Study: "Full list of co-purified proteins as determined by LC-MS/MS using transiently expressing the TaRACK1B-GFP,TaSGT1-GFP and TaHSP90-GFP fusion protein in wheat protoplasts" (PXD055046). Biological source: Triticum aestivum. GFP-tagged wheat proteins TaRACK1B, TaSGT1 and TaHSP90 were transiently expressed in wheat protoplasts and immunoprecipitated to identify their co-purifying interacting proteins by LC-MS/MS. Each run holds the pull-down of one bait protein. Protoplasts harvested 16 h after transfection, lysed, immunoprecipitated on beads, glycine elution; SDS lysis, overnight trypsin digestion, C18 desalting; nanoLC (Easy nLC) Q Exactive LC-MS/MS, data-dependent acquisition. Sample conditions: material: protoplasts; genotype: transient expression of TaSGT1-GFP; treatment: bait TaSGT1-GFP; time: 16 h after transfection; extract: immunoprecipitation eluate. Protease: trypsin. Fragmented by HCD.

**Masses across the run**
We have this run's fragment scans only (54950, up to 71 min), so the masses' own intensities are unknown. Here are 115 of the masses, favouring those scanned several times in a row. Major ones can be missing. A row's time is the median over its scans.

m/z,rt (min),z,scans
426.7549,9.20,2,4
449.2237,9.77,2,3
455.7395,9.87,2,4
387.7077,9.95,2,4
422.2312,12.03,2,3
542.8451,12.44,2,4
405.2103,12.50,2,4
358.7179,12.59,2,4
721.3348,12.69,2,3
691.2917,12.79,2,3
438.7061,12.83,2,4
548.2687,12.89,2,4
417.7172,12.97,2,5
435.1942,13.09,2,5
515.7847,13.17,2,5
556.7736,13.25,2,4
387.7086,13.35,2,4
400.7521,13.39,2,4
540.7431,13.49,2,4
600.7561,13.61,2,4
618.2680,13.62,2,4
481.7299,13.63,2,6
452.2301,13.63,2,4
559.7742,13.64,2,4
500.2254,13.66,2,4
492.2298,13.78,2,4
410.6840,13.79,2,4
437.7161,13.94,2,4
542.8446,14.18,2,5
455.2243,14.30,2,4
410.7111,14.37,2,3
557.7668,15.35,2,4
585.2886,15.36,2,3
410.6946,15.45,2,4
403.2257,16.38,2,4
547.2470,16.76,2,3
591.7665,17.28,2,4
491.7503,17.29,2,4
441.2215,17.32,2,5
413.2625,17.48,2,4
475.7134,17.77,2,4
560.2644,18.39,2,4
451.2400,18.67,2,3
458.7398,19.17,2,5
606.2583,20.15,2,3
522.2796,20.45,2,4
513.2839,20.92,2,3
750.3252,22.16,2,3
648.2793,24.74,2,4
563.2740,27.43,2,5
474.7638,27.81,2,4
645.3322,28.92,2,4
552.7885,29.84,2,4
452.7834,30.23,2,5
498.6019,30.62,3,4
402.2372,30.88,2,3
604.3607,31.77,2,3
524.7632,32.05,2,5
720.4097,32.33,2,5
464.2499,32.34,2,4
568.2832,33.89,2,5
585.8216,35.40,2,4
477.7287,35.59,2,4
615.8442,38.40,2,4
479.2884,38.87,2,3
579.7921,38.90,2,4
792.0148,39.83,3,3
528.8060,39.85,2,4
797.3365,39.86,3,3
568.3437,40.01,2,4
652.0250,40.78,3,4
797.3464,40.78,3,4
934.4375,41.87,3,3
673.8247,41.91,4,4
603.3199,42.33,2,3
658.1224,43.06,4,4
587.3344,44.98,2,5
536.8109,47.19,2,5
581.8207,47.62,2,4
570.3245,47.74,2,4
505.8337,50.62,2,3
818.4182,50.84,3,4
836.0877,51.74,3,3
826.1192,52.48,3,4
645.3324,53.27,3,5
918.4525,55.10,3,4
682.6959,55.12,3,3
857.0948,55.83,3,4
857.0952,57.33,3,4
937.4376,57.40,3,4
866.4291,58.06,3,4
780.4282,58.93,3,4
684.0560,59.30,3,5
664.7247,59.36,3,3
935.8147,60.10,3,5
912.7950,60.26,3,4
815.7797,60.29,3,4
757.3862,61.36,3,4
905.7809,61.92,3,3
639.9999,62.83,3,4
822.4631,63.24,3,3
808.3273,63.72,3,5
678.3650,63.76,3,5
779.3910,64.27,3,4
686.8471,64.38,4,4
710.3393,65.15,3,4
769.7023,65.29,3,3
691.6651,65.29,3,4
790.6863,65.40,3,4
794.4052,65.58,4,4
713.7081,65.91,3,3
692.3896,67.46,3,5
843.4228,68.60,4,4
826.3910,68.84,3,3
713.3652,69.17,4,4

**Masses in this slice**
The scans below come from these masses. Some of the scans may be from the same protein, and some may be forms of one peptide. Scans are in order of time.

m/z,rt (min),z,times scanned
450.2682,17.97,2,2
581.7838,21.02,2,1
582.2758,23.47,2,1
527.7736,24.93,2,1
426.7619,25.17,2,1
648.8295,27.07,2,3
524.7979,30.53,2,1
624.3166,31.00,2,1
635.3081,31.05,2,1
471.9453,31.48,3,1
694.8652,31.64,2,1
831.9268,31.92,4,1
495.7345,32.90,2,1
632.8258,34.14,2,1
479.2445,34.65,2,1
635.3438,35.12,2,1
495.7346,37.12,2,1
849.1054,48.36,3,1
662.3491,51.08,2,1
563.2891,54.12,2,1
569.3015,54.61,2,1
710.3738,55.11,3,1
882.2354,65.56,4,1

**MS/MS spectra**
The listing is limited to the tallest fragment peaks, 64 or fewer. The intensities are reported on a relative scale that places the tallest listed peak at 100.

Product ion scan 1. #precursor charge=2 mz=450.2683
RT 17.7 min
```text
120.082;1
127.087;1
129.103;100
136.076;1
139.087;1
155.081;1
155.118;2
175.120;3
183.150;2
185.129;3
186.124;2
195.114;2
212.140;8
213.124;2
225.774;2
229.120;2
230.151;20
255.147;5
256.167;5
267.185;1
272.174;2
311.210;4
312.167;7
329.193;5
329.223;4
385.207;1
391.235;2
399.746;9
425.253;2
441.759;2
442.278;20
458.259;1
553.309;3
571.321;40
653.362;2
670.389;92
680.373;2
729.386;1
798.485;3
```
Top hit: TKVELGPR, 0.99
Fragment ions:
127.087: internal-GP-CO
155.081: internal-GP
175.120: y1
212.140: b2-H2O
213.124: b2-NH3
229.120: internal-VE
230.151: b2
255.147: y2-NH3
272.174: y2
311.210: b3-H2O
312.167: y3-NH3
329.193: y3
329.223: b3
391.235: y7-NH3^2+
399.746: y7^2+
425.253: y4-NH3
441.759: parent-NH3^2+
442.278: y4
458.259: b4
553.309: y5-H2O
571.321: y5
653.362: y6-NH3
670.389: y6
798.485: y7

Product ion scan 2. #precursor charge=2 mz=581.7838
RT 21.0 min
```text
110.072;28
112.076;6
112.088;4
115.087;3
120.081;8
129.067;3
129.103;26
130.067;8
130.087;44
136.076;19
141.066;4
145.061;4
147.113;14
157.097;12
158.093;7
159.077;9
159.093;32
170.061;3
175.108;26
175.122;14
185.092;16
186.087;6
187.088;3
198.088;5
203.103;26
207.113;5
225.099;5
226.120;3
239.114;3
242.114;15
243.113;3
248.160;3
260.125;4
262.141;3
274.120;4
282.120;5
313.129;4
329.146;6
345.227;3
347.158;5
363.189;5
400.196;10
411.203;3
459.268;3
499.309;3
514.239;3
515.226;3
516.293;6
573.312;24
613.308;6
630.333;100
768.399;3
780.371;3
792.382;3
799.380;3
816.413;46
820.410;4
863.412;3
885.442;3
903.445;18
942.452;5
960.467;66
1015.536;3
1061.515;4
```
Top hit: TTGSWGGGNGIR, 0.99
Fragment ions:
112.088: Imm-R-NH3
141.066: internal-TG-H2O
145.061: internal-GS
158.093: y1-NH3
159.077: internal-TG
159.093: Imm-W
175.108: a2
175.122: y1
185.092: b2-H2O
203.103: b2
242.114: b3-H2O
260.125: b3
274.120: internal-SW
329.146: b4-H2O
345.227: y3
347.158: b4
400.196: y8-NH3^2+
459.268: y4
515.226: b5-H2O
516.293: y5
573.312: y6
613.308: y7-NH3
630.333: y7
799.380: y8-NH3
816.413: y8
885.442: y9-H2O
903.445: y9
942.452: y10-H2O
960.467: y10
1061.515: y11

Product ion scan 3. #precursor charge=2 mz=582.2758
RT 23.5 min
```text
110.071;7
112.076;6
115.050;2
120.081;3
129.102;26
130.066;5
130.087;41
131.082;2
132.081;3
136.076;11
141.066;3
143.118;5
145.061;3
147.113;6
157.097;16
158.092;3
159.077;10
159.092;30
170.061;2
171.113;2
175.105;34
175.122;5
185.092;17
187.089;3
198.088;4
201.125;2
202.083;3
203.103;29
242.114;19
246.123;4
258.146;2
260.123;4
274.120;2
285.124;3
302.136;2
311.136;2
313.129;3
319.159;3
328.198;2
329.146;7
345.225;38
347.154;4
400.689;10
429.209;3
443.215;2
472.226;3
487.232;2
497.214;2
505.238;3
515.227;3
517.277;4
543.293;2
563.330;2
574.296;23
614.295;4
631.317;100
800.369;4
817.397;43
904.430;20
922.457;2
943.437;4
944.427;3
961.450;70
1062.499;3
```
Compared with scan 2, this peptide measures about 0.98 Da heavier. Recurring here: that scan's b2, b3, b4, y1 and y3. Shifted by that mass: that scan's y5 to 517.277, y6 to 574.296, y7 to 631.317, y8 to 817.397, y9 to 904.430.
Top hit: TTGSWGGGN[Deamidated]GIR, 0.99
Fragment ions:
115.050: internal-GG
131.082: internal-TG-CO
141.066: internal-TG-H2O
143.118: internal-GI-CO
145.061: internal-GS
158.092: y1-NH3
159.077: internal-TG
159.092: Imm-W
171.113: internal-GI
175.105: a2
175.122: y1
185.092: b2-H2O
203.103: b2
242.114: b3-H2O
246.123: internal-SW-CO
260.123: b3
274.120: internal-SW
319.159: a4
328.198: y3-NH3
329.146: b4-H2O
345.225: y3
347.154: b4
400.689: y8-NH3^2+
472.226: y10-H2O^2+
515.227: b5-H2O
517.277: y5
574.296: y6
614.295: y7-NH3
631.317: y7
800.369: y8-NH3
817.397: y8
904.430: y9
943.437: y10-H2O
944.427: y10-NH3
961.450: y10
1062.499: y11

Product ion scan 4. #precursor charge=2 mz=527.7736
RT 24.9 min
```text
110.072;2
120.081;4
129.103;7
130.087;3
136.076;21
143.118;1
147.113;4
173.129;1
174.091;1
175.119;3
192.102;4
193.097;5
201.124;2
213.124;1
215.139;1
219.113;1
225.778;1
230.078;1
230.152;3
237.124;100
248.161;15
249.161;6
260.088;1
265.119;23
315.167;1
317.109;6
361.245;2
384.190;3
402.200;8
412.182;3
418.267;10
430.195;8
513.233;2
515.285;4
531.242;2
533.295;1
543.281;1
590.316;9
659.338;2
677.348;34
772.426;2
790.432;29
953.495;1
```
Top hit: TYISGDGITK, 0.99
Fragment ions:
129.103: y1-H2O
130.087: y1-NH3
136.076: Imm-Y
147.113: y1
173.129: internal-IS-CO
201.124: internal-IS
215.139: internal-IT
230.078: internal-GDG
230.152: y2-H2O
237.124: a2
248.161: y2
260.088: internal-SGD
265.119: b2
317.109: internal-SGDG
361.245: y3
418.267: y4
515.285: y5-H2O
533.295: y5
590.316: y6
659.338: y7-H2O
677.348: y7
772.426: y8-H2O
790.432: y8
953.495: y9

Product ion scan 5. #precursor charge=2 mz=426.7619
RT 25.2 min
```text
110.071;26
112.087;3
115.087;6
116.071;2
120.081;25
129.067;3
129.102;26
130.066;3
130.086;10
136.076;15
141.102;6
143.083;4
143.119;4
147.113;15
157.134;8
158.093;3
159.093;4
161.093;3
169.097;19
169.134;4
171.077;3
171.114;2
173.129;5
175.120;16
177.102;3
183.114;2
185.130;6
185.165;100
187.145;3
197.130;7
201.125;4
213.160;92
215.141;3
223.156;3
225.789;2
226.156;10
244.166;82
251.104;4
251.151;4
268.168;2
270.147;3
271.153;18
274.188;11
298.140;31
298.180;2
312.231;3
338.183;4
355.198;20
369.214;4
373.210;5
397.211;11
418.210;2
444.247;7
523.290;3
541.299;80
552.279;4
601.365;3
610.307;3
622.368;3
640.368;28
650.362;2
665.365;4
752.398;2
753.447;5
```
Top hit: VLVPAEPK, 0.99
Fragment ions:
129.102: y1-H2O
130.086: y1-NH3
141.102: internal-PA-CO
147.113: y1
169.097: internal-PA
169.134: internal-VP-CO
185.165: a2
197.130: internal-VP
213.160: b2
226.156: y2-H2O
244.166: y2
268.168: internal-VPA
271.153: y5^2+
298.140: internal-PAE
312.231: b3
355.198: y3-H2O
373.210: y3
397.211: internal-VPAE
444.247: y4
523.290: y5-H2O
541.299: y5
640.368: y6
753.447: y7

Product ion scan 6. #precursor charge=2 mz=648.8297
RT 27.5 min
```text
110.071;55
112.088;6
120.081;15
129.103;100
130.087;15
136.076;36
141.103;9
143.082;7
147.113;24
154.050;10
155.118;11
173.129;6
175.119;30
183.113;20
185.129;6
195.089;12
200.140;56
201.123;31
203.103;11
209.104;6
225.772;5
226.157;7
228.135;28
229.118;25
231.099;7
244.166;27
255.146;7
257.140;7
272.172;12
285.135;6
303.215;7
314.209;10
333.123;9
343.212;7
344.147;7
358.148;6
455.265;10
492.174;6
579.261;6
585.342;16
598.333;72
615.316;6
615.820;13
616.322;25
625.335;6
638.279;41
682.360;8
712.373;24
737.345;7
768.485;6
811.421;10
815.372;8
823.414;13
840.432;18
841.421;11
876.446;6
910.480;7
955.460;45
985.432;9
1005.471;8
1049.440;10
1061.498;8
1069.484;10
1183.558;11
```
Top hit: not identified

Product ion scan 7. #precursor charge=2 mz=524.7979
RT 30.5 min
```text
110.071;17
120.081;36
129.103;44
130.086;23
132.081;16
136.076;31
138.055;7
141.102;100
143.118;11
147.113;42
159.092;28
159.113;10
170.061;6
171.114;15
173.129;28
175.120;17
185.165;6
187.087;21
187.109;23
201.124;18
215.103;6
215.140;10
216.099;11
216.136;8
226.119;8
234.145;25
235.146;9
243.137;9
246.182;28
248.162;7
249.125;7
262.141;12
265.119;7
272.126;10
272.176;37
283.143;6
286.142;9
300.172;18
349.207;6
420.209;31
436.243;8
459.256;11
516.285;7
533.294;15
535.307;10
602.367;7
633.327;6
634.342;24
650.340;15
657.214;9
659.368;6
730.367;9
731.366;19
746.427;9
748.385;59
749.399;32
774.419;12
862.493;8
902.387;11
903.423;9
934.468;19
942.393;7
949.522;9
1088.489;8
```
Top hit: VSIVDVSTTK, 0.99
Fragment ions:
129.103: y1-H2O
130.086: y1-NH3
147.113: y1
159.113: a2
187.109: b2
248.162: y2
349.207: y3
436.243: y4
516.285: parent-NH3^2+
535.307: y5
650.340: y6
749.399: y7
862.493: y8
949.522: y9

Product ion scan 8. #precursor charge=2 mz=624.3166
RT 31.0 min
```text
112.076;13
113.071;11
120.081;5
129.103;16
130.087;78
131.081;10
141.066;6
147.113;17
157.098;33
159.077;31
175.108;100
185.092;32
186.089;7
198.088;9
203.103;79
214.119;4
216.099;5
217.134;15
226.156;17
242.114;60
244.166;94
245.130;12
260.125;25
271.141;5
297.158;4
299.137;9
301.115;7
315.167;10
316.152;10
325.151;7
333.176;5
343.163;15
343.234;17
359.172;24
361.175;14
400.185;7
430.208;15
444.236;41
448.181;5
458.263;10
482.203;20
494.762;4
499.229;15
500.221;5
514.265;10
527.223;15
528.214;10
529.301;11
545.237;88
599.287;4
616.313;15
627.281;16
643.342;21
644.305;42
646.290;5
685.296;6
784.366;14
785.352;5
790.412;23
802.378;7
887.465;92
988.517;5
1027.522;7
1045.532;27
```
Top hit: TTGTPFNADVPK, 0.99
Fragment ions:
120.081: Imm-F
129.103: y1-H2O
130.087: y1-NH3
131.081: internal-TG-CO
141.066: internal-TG-H2O
147.113: y1
159.077: internal-TG
175.108: a2
185.092: b2-H2O
186.089: internal-NA
203.103: b2
217.134: internal-PF-CO
226.156: y2-H2O
242.114: b3-H2O
244.166: y2
245.130: internal-PF
260.125: b3
301.115: internal-NAD
333.176: a4
343.163: b4-H2O
343.234: y3
359.172: internal-PFN
361.175: b4
400.185: internal-NADV
430.208: internal-PFNA
444.236: y8^2+
448.181: internal-FNAD
458.263: y4
494.762: y9^2+
514.265: y10-H2O^2+
529.301: y5
545.237: internal-PFNAD
643.342: y6
644.305: internal-PFNADV
790.412: y7
887.465: y8
988.517: y9
1027.522: y10-H2O
1045.532: y10

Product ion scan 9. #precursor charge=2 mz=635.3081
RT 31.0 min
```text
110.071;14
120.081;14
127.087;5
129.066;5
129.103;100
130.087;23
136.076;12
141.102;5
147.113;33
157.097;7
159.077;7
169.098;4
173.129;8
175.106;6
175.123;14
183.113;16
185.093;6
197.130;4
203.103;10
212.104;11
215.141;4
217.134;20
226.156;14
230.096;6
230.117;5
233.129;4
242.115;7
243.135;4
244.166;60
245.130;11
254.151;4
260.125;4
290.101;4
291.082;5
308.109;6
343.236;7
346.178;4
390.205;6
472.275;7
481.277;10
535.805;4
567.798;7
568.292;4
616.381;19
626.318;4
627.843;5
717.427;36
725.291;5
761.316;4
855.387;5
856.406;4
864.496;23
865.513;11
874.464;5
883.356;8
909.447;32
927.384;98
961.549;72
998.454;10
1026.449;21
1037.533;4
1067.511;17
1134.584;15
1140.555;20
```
Against scan 8, this peptide measures about 21.98 Da heavier. Recurring here: that scan's b2, b3, y1, y2 and y3. Moved by the same mass: scan 8's y8 to 909.447, y10 to 1067.511.
Top hit: TTGTPFNADVPK and a sodium ion in place of a proton (+21.982 Da), position not fixed by the fragments, 0.90
Fragment ions:
120.081: Imm-F
129.103: y1-H2O
130.087: y1-NH3
147.113: y1
175.106: a2
185.093: b2-H2O
203.103: b2
226.156: y2-H2O
242.115: b3-H2O
244.166: y2
260.125: b3
343.236: y3
346.178: internal-TPF
909.447: y8
927.384: b9
998.454: a10
1026.449: b10
1067.511: y10

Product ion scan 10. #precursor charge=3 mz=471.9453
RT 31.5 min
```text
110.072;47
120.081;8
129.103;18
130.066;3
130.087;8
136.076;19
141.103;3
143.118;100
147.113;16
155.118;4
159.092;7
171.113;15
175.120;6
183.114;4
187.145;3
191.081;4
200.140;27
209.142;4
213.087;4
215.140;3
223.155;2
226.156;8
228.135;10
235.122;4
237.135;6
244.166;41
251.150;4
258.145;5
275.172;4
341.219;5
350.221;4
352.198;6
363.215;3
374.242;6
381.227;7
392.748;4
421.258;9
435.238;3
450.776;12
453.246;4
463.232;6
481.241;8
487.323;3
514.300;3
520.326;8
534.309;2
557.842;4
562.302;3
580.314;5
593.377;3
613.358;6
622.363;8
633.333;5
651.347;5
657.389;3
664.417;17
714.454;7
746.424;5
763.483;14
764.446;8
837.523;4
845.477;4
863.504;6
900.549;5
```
Top hit: GLETLHVALVHPK, 0.75; or another sequence or form, 0.25
Fragment ions:
110.072: Imm-H
129.103: y1-H2O
130.087: y1-NH3
143.118: a2
147.113: y1
171.113: b2
187.145: internal-TL-CO
209.142: internal-HV-CO
215.140: internal-TL
223.155: internal-LH-CO
226.156: y2-H2O
235.122: internal-HP
237.135: internal-HV
244.166: y2
251.150: internal-LH
350.221: internal-LHV
352.198: internal-TLH
363.215: y3-H2O
381.227: y3
421.258: internal-LHVA
450.776: y8^2+
481.241: internal-ETLH
557.842: y10^2+
593.377: y5
613.358: y11-H2O^2+
622.363: y11^2+
633.333: b6-H2O
651.347: b6
664.417: y6
763.483: y7
900.549: y8

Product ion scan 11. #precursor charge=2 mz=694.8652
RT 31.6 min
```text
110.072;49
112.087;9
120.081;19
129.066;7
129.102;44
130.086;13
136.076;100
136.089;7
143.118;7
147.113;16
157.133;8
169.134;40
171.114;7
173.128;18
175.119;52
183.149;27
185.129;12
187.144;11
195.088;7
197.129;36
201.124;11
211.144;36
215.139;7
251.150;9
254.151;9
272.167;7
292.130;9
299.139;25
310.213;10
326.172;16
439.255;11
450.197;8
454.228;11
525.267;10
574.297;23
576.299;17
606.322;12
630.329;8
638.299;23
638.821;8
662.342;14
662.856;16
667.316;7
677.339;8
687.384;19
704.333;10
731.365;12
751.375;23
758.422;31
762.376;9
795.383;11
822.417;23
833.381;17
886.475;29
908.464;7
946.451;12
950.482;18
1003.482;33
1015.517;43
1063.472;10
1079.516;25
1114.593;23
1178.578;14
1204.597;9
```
Top hit: LPVEQAITNTM[Oxidation]R, 0.99
Fragment ions:
112.087: Imm-R-NH3
175.119: y1
183.149: a2
211.144: b2
310.213: b3
326.172: internal-PVE
439.255: b4
454.228: internal-PVEQ
525.267: internal-PVEQA
574.297: y5-CH4SO
638.299: y5
687.384: y6-CH4SO
751.375: y6
822.417: y7
886.475: y8-CH4SO
950.482: y8
1015.517: y9-CH4SO
1079.516: y9
1114.593: y10-CH4SO
1178.578: y10

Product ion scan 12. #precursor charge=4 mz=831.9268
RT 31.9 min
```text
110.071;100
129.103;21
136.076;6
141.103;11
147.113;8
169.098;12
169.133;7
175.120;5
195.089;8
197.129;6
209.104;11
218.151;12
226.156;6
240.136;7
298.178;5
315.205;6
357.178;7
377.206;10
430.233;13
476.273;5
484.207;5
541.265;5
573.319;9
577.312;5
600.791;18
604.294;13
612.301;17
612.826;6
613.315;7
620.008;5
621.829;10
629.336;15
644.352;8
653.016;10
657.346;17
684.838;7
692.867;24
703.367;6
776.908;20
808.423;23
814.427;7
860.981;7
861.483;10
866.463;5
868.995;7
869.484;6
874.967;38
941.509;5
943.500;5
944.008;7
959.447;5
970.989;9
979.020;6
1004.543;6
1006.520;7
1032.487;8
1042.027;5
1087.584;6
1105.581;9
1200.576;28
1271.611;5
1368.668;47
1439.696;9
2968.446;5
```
Top hit: KPEDAAPVPVTHAAPAPVHAPAPAAEEVSSPDAK, 0.99
Fragment ions:
110.071: Imm-H
129.103: y1-H2O
147.113: y1
169.098: b3-H2O^2+
169.133: internal-PV-CO
197.129: internal-PV
209.104: internal-HA
218.151: y2
226.156: b2
240.136: internal-AAP
298.178: internal-PVT
430.233: y4
484.207: internal-PEDAA
541.265: b5
573.319: internal-PAPVHA
577.312: internal-PVTHAA
600.791: y12^2+
604.294: y6
612.301: b6
612.826: b12-H2O^2+
613.315: b12-NH3^2+
621.829: b12^2+
629.336: b19^3+
653.016: b20^3+
657.346: b13^2+
684.838: y14^2+
692.867: b14^2+
703.367: y7
776.908: b16^2+
808.423: b8
866.463: b18-NH3^2+
874.967: b18^2+
943.500: b19^2+
944.008: b19^2+ isotope
970.989: y20^2+
979.020: b20^2+
1004.543: b10
1006.520: y21^2+
1032.487: y10
1042.027: y22^2+
1087.584: b11-H2O
1105.581: b11
1200.576: y12
1271.611: y13
1368.668: y14
1439.696: y15

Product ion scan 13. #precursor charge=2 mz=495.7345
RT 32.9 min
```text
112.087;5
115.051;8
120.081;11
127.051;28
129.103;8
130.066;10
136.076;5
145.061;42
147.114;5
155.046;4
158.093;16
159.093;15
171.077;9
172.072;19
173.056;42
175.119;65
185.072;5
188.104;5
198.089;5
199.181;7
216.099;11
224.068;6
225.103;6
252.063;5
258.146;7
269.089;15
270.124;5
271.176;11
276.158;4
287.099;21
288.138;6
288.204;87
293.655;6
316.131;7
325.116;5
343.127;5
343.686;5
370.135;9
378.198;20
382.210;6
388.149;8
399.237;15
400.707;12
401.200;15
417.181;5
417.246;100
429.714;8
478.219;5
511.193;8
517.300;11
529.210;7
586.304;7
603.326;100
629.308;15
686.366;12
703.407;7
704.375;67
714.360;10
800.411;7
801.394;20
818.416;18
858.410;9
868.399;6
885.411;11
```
Top hit: DGNTWELR, 0.99
Fragment ions:
112.087: Imm-R-NH3
145.061: a2
155.046: b2-H2O
158.093: y1-NH3
159.093: Imm-W
172.072: internal-GN
173.056: b2
175.119: y1
188.104: internal-NT-CO
198.089: internal-NT-H2O
216.099: internal-NT
269.089: b3-H2O
270.124: internal-TW-H2O
271.176: y2-NH3
287.099: b3
288.138: internal-TW
288.204: y2
293.655: y4-NH3^2+
316.131: internal-WE
343.686: y5-H2O^2+
370.135: b4-H2O
388.149: b4
399.237: y3-H2O
400.707: y6-H2O^2+
401.200: y6-NH3^2+
417.181: internal-TWE
417.246: y3
429.714: y7-NH3^2+
586.304: y4-NH3
603.326: y4
686.366: y5-H2O
704.375: y5
800.411: y6-H2O
801.394: y6-NH3
818.416: y6
858.410: y7-NH3

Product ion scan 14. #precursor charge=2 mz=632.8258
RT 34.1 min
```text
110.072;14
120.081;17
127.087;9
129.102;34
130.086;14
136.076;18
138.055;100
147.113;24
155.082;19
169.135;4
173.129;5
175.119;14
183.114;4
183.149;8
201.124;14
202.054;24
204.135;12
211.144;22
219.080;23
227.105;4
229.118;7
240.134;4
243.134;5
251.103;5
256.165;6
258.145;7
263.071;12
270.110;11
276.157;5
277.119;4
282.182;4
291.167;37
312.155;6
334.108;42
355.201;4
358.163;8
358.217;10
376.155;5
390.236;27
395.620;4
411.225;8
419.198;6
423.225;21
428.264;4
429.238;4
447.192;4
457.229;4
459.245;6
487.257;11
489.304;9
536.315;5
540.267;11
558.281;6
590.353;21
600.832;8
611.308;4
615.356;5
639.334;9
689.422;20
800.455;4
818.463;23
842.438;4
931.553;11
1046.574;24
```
Top hit: AM[Oxidation]DLEVTVVSGK, 0.99
Fragment ions:
129.102: y1-H2O
130.086: y1-NH3
147.113: y1
155.082: b2-CH4SO
204.135: y2
219.080: b2
270.110: b3-CH4SO
291.167: y3
334.108: b3
358.163: internal-DLE
376.155: internal-M[Oxidation]DL
390.236: y4
419.198: a4
429.238: internal-EVTV
447.192: b4
457.229: internal-DLEV
489.304: y5
590.353: y6
600.832: parent-CH4SO^2+
611.308: b6-CH4SO
689.422: y7
800.455: y8-H2O
818.463: y8
931.553: y9
1046.574: y10

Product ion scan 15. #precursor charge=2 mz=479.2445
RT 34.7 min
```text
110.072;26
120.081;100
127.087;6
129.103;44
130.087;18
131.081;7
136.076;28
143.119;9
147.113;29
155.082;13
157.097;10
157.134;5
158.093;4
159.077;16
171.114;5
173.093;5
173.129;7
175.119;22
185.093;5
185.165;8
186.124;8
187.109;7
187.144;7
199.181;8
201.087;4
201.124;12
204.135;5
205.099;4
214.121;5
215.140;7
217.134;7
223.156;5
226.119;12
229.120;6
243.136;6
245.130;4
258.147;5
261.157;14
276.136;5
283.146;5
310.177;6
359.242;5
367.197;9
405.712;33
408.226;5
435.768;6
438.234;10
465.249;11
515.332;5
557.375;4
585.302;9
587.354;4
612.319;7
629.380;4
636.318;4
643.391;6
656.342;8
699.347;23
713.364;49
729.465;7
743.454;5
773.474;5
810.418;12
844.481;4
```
Top hit: FPGAFAGYK, 0.99
Fragment ions:
120.081: Imm-F
127.087: internal-PG-CO
129.103: y1-H2O
130.087: y1-NH3
136.076: Imm-Y
147.113: y1
155.082: internal-PG
217.134: a2
226.119: internal-PGA
245.130: b2
276.136: internal-GAF
310.177: y2
367.197: y3
405.712: y8^2+
438.234: y4
585.302: y5
656.342: y6
713.364: y7
810.418: y8

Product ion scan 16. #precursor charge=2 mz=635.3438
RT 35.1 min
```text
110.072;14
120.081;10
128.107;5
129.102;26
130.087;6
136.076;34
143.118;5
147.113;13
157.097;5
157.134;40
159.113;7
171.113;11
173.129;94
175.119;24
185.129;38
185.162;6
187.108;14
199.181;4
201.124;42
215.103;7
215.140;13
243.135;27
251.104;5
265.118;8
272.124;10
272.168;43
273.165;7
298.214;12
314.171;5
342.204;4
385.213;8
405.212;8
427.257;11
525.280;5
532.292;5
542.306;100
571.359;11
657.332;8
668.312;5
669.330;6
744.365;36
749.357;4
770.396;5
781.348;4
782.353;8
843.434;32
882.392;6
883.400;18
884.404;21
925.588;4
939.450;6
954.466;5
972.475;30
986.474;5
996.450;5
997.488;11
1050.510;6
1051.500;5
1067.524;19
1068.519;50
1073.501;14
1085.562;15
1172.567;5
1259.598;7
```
Top hit: AIIEVSDPAGAAR, 0.99
Fragment ions:
157.134: a2
175.119: y1
185.129: b2
298.214: b3
342.204: internal-IEV
427.257: b4
525.280: y6-NH3
542.306: y6
657.332: y7
744.365: y8
843.434: y9
954.466: y10-H2O
972.475: y10
1085.562: y11

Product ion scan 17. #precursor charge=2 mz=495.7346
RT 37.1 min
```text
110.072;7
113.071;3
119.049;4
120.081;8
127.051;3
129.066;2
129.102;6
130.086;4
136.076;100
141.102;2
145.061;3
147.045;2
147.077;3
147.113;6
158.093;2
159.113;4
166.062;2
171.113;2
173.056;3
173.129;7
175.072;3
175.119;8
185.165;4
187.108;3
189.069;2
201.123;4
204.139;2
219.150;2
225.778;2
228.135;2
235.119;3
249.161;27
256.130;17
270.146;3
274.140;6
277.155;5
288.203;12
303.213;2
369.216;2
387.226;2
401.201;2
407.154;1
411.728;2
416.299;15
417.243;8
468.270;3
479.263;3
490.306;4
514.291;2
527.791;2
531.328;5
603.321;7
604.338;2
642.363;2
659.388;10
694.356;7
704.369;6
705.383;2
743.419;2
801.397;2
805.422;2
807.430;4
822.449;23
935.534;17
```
The same precursor as scan 13, but 4 min later. Recurring here: scan 13's b2, y1, y2, y3, y4 and y5.
Top hit: DGNTWELR, 0.90
Fragment ions:
145.061: a2
158.093: y1-NH3
173.056: b2
175.119: y1
288.203: y2
401.201: y6-NH3^2+
417.243: y3
603.321: y4
704.369: y5
801.397: y6-NH3
Probable second peptide in the scan: YLSSVLYQDLRK (3+), giving y1 147.113, b2 277.155, y2 303.213, y3 416.299, y4 531.328, y6 822.449, y7 935.534

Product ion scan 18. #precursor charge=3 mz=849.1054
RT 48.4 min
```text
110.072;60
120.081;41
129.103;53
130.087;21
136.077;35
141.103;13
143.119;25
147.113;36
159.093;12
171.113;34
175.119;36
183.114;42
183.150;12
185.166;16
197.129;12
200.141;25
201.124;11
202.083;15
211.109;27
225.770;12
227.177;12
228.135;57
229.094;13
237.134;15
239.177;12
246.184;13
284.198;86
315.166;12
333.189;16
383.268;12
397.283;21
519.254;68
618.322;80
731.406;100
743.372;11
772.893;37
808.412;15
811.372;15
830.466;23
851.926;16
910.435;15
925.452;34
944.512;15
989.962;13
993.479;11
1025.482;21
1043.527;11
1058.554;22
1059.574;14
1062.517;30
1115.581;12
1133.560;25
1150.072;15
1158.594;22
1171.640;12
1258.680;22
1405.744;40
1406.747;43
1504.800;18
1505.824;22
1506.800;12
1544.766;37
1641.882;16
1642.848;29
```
Top hit: GLLLVAEM[Oxidation]SAPSNLAHGDYTTAAVK, 0.99
Fragment ions:
110.072: Imm-H
129.103: y1-H2O
130.087: y1-NH3
136.077: Imm-Y
143.119: a2
147.113: y1
171.113: b2
246.184: y2
284.198: b3
315.166: internal-SNL
397.283: b4
772.893: y15^2+
808.412: y16^2+
851.926: y17^2+
925.452: y9
989.962: y19^2+
993.479: y20-CH4SO^2+
1025.482: y20^2+
1062.517: y10
1133.560: y11
1544.766: y15

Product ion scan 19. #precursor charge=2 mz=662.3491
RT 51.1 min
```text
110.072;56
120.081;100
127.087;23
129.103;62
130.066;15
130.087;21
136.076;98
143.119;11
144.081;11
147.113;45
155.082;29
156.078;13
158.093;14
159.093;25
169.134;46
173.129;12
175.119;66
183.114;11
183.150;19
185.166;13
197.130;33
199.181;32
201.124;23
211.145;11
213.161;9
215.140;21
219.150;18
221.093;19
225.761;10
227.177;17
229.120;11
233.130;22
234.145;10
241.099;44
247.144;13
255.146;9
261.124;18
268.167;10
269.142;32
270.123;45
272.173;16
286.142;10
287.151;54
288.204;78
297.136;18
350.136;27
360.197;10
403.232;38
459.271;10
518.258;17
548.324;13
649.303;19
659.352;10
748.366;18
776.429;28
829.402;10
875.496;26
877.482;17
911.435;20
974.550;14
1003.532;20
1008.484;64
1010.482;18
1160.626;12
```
Top hit: YGEVVDIYIPR, 0.99
Fragment ions:
136.076: Imm-Y
158.093: y1-NH3
175.119: y1
221.093: b2
255.146: y2-NH3
272.173: y2
286.142: internal-GEV
350.136: b3
548.324: y4
776.429: y6
875.496: y7
974.550: y8
1160.626: y10

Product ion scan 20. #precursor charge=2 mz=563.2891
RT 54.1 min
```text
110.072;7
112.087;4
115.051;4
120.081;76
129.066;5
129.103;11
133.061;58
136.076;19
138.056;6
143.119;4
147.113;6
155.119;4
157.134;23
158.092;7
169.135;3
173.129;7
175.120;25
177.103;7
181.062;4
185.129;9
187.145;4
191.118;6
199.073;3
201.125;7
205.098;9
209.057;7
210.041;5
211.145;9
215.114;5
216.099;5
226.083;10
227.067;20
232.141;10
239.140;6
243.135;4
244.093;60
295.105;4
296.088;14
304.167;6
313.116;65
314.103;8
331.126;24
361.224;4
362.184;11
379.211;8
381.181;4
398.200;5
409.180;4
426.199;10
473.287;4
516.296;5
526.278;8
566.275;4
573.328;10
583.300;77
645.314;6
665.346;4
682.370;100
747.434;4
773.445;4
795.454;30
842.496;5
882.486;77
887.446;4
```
Top hit: DQSIVGFFGR, 0.99
Fragment ions:
112.087: Imm-R-NH3
120.081: Imm-F
158.092: y1-NH3
173.129: internal-SI-CO
175.120: y1
177.103: internal-GF-CO
201.125: internal-SI
205.098: internal-GF
215.114: y2-NH3
216.099: a2
226.083: b2-H2O
227.067: b2-NH3
232.141: y2
244.093: b2
304.167: internal-VGF
313.116: b3-H2O
314.103: b3-NH3
331.126: b3
362.184: y3-NH3
379.211: y3
426.199: b4-H2O
526.278: y4
566.275: y5-NH3
583.300: y5
665.346: y6-NH3
682.370: y6
795.454: y7
882.486: y8

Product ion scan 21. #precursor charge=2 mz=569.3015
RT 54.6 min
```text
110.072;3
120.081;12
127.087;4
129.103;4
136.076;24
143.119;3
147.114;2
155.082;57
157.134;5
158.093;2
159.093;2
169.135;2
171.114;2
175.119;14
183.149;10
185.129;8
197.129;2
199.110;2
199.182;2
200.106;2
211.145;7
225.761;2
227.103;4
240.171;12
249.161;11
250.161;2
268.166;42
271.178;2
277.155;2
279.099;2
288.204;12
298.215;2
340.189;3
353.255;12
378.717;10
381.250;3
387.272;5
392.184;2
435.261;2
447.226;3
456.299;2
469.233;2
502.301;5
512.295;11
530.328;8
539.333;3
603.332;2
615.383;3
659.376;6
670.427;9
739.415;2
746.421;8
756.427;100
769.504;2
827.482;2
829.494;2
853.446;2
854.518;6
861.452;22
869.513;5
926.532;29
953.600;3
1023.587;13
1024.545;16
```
Top hit: IYDMIDVLR, 0.70; or LYDMIDVLR, 0.30
Fragment ions for the leading candidate:
136.076: Imm-Y
158.093: y1-NH3
175.119: y1
249.161: a2
271.178: y2-NH3
277.155: b2
288.204: y2
387.272: y3
392.184: b3
502.301: y4
615.383: y5
746.421: y6
861.452: y7

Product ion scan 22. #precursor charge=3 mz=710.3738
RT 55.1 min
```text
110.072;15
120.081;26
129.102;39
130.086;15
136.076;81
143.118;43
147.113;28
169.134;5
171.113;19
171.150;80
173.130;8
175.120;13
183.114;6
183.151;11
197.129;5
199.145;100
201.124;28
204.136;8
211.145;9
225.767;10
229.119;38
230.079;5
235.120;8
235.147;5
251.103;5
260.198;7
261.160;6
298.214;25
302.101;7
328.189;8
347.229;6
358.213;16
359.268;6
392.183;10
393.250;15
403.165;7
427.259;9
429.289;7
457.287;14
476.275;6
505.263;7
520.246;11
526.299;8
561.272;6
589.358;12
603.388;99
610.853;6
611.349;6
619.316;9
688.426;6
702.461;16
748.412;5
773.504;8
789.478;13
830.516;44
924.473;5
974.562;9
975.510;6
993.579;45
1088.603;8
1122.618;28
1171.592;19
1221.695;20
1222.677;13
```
Top hit: AVSGTYVSLYNGQTVIESLK, 0.99
Fragment ions:
129.102: y1-H2O
130.086: y1-NH3
136.076: Imm-Y
143.118: a2
147.113: y1
171.113: b2
260.198: y2
347.229: y3
476.275: y4
561.272: b6-H2O
589.358: y5
688.426: y6
789.478: y7
974.562: y9
1088.603: y10
Probable second peptide in the scan: VVVEYGAVPIFVK (2+), giving b2 199.145, b3 298.214, y3 393.250, b4 427.259, y5 603.388, y6 702.461, y8 830.516, y9 993.579, y10 1122.618, y11 1221.695

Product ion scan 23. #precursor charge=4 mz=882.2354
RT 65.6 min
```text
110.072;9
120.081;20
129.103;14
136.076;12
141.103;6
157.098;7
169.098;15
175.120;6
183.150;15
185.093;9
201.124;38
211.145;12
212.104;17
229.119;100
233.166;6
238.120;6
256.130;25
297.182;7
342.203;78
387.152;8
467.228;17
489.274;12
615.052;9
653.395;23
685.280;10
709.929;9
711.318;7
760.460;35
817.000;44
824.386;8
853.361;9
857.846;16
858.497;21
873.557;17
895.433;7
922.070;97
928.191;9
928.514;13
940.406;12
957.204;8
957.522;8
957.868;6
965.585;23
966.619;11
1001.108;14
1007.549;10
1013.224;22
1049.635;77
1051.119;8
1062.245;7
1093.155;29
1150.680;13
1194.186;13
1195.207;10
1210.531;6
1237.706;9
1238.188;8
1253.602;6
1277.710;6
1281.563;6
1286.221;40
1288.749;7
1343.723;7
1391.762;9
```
Top hit: DLLFPASPNPSSDSPASPIITLPLLRPSGRPQGK, 0.99
Fragment ions:
120.081: Imm-F
129.103: y1-H2O
141.103: internal-PA-CO
157.098: internal-SP-CO
169.098: internal-PA
183.150: internal-PI-CO
185.093: internal-SP
201.124: a2
211.145: internal-PI
212.104: internal-PN
229.119: b2
238.120: internal-PAS-H2O
256.130: internal-PAS
342.203: b3
387.152: internal-PSSD
467.228: internal-PASPN
489.274: b4
615.052: y17^3+
653.395: y12^2+
709.929: y13^2+
760.460: y14^2+
817.000: y15^2+
873.557: y16^2+
922.070: y17^2+
928.191: y27^3+
957.204: y28^3+
965.585: y18^2+
1001.108: y19^2+
1013.224: y30^3+
1049.635: y20^2+
1062.245: y31^3+
1093.155: y21^2+
1150.680: y22^2+
1194.186: y23^2+
1237.706: y24^2+
1277.710: y25-NH3^2+
1286.221: y25^2+
1288.749: y12-NH3
1391.762: y27^2+
Probable second peptide in the scan: VHDDMLLAASEALAEEATQENFDK (3+), giving b6 711.318, b8 895.433, y10 1210.531, y11 1281.563

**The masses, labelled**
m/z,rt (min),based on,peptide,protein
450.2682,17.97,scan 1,TKVELGPR,ver2
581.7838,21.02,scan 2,TTGSWGGGNGIR,ver2
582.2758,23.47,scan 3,TTGSWGGGN[Deamidated]GIR,ver2
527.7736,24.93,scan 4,TYISGDGITK,Elongation factor 1-beta (P29546)
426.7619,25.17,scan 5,VLVPAEPK,Uridine 5'-monophosphate synthase (A0A3B6H6A6)
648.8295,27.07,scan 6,unassigned,-
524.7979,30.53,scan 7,VSIVDVSTTK,TGW-7A (W5HDV2)
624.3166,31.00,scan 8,TTGTPFNADVPK,ver2
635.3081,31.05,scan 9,TTGTPFNADVPK with a sodium ion in place of a proton (+21.982 Da) (unlocalised),ver2
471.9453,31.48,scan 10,GLETLHVALVHPK (uncertain),-
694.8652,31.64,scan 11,LPVEQAITNTM[Oxidation]R,TGW-7A (W5HDV2)
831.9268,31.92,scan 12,KPEDAAPVPVTHAAPAPVHAPAPAAEEVSSPDAK,Dehydrin (A0A9R1LBY9)
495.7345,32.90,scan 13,DGNTWELR,ver2
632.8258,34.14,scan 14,AM[Oxidation]DLEVTVVSGK,C2 domain-containing protein (A0A9R1G1W5)
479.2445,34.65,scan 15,FPGAFAGYK,4-hydroxy-tetrahydrodipicolinate reductase (A0A3B5ZQJ3)
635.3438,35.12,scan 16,AIIEVSDPAGAAR,Uridine 5'-monophosphate synthase (A0A3B6H6A6)
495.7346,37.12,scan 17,DGNTWELR,ver2
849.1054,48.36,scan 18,GLLLVAEM[Oxidation]SAPSNLAHGDYTTAAVK,Uridine 5'-monophosphate synthase (A0A3B6H6A6)
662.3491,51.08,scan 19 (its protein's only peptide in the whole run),YGEVVDIYIPR,RRM domain-containing protein (A0A9R1EQ44) (rests on one peptide)
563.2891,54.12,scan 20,DQSIVGFFGR,ver2
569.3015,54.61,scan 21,IYDMIDVLR (I or L uncertain),4-hydroxy-tetrahydrodipicolinate reductase (A0A3B5ZQJ3)
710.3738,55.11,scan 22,AVSGTYVSLYNGQTVIESLK,ver2
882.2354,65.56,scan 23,DLLFPASPNPSSDSPASPIITLPLLRPSGRPQGK,C2 domain-containing protein (A0A9R1G1W5)

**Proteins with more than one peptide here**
- Scans 1, 2, 3, 8, 9, 13, 17, 20 and 22: 6 peptides of Dirigent protein (ver2, O80370). These scans cover residues 139-146, 208-227, 232-251 and 265-286 of its 300 residues.
- Scans 5, 16 and 18: 3 peptides of Uridine 5'-monophosphate synthase (LOC123080737, A0A3B6H6A6). These scans cover residues 205-212, 356-380 and 450-462 of its 479 residues.
- Scans 7 and 11: 2 peptides of TGW-7A (LOC123150810, W5HDV2). These scans cover residues 40-49 and 727-738 of its 746 residues.
- Scans 14 and 23: 2 peptides of C2 domain-containing protein (CFC21_048796, A0A9R1G1W5). These scans cover residues 48-59 and 146-179 of its 381 residues.
- Scans 15 and 21: 2 peptides of 4-hydroxy-tetrahydrodipicolinate reductase (LOC123180471, A0A3B5ZQJ3). These scans cover residues 209-217 and 328-336 of its 341 residues.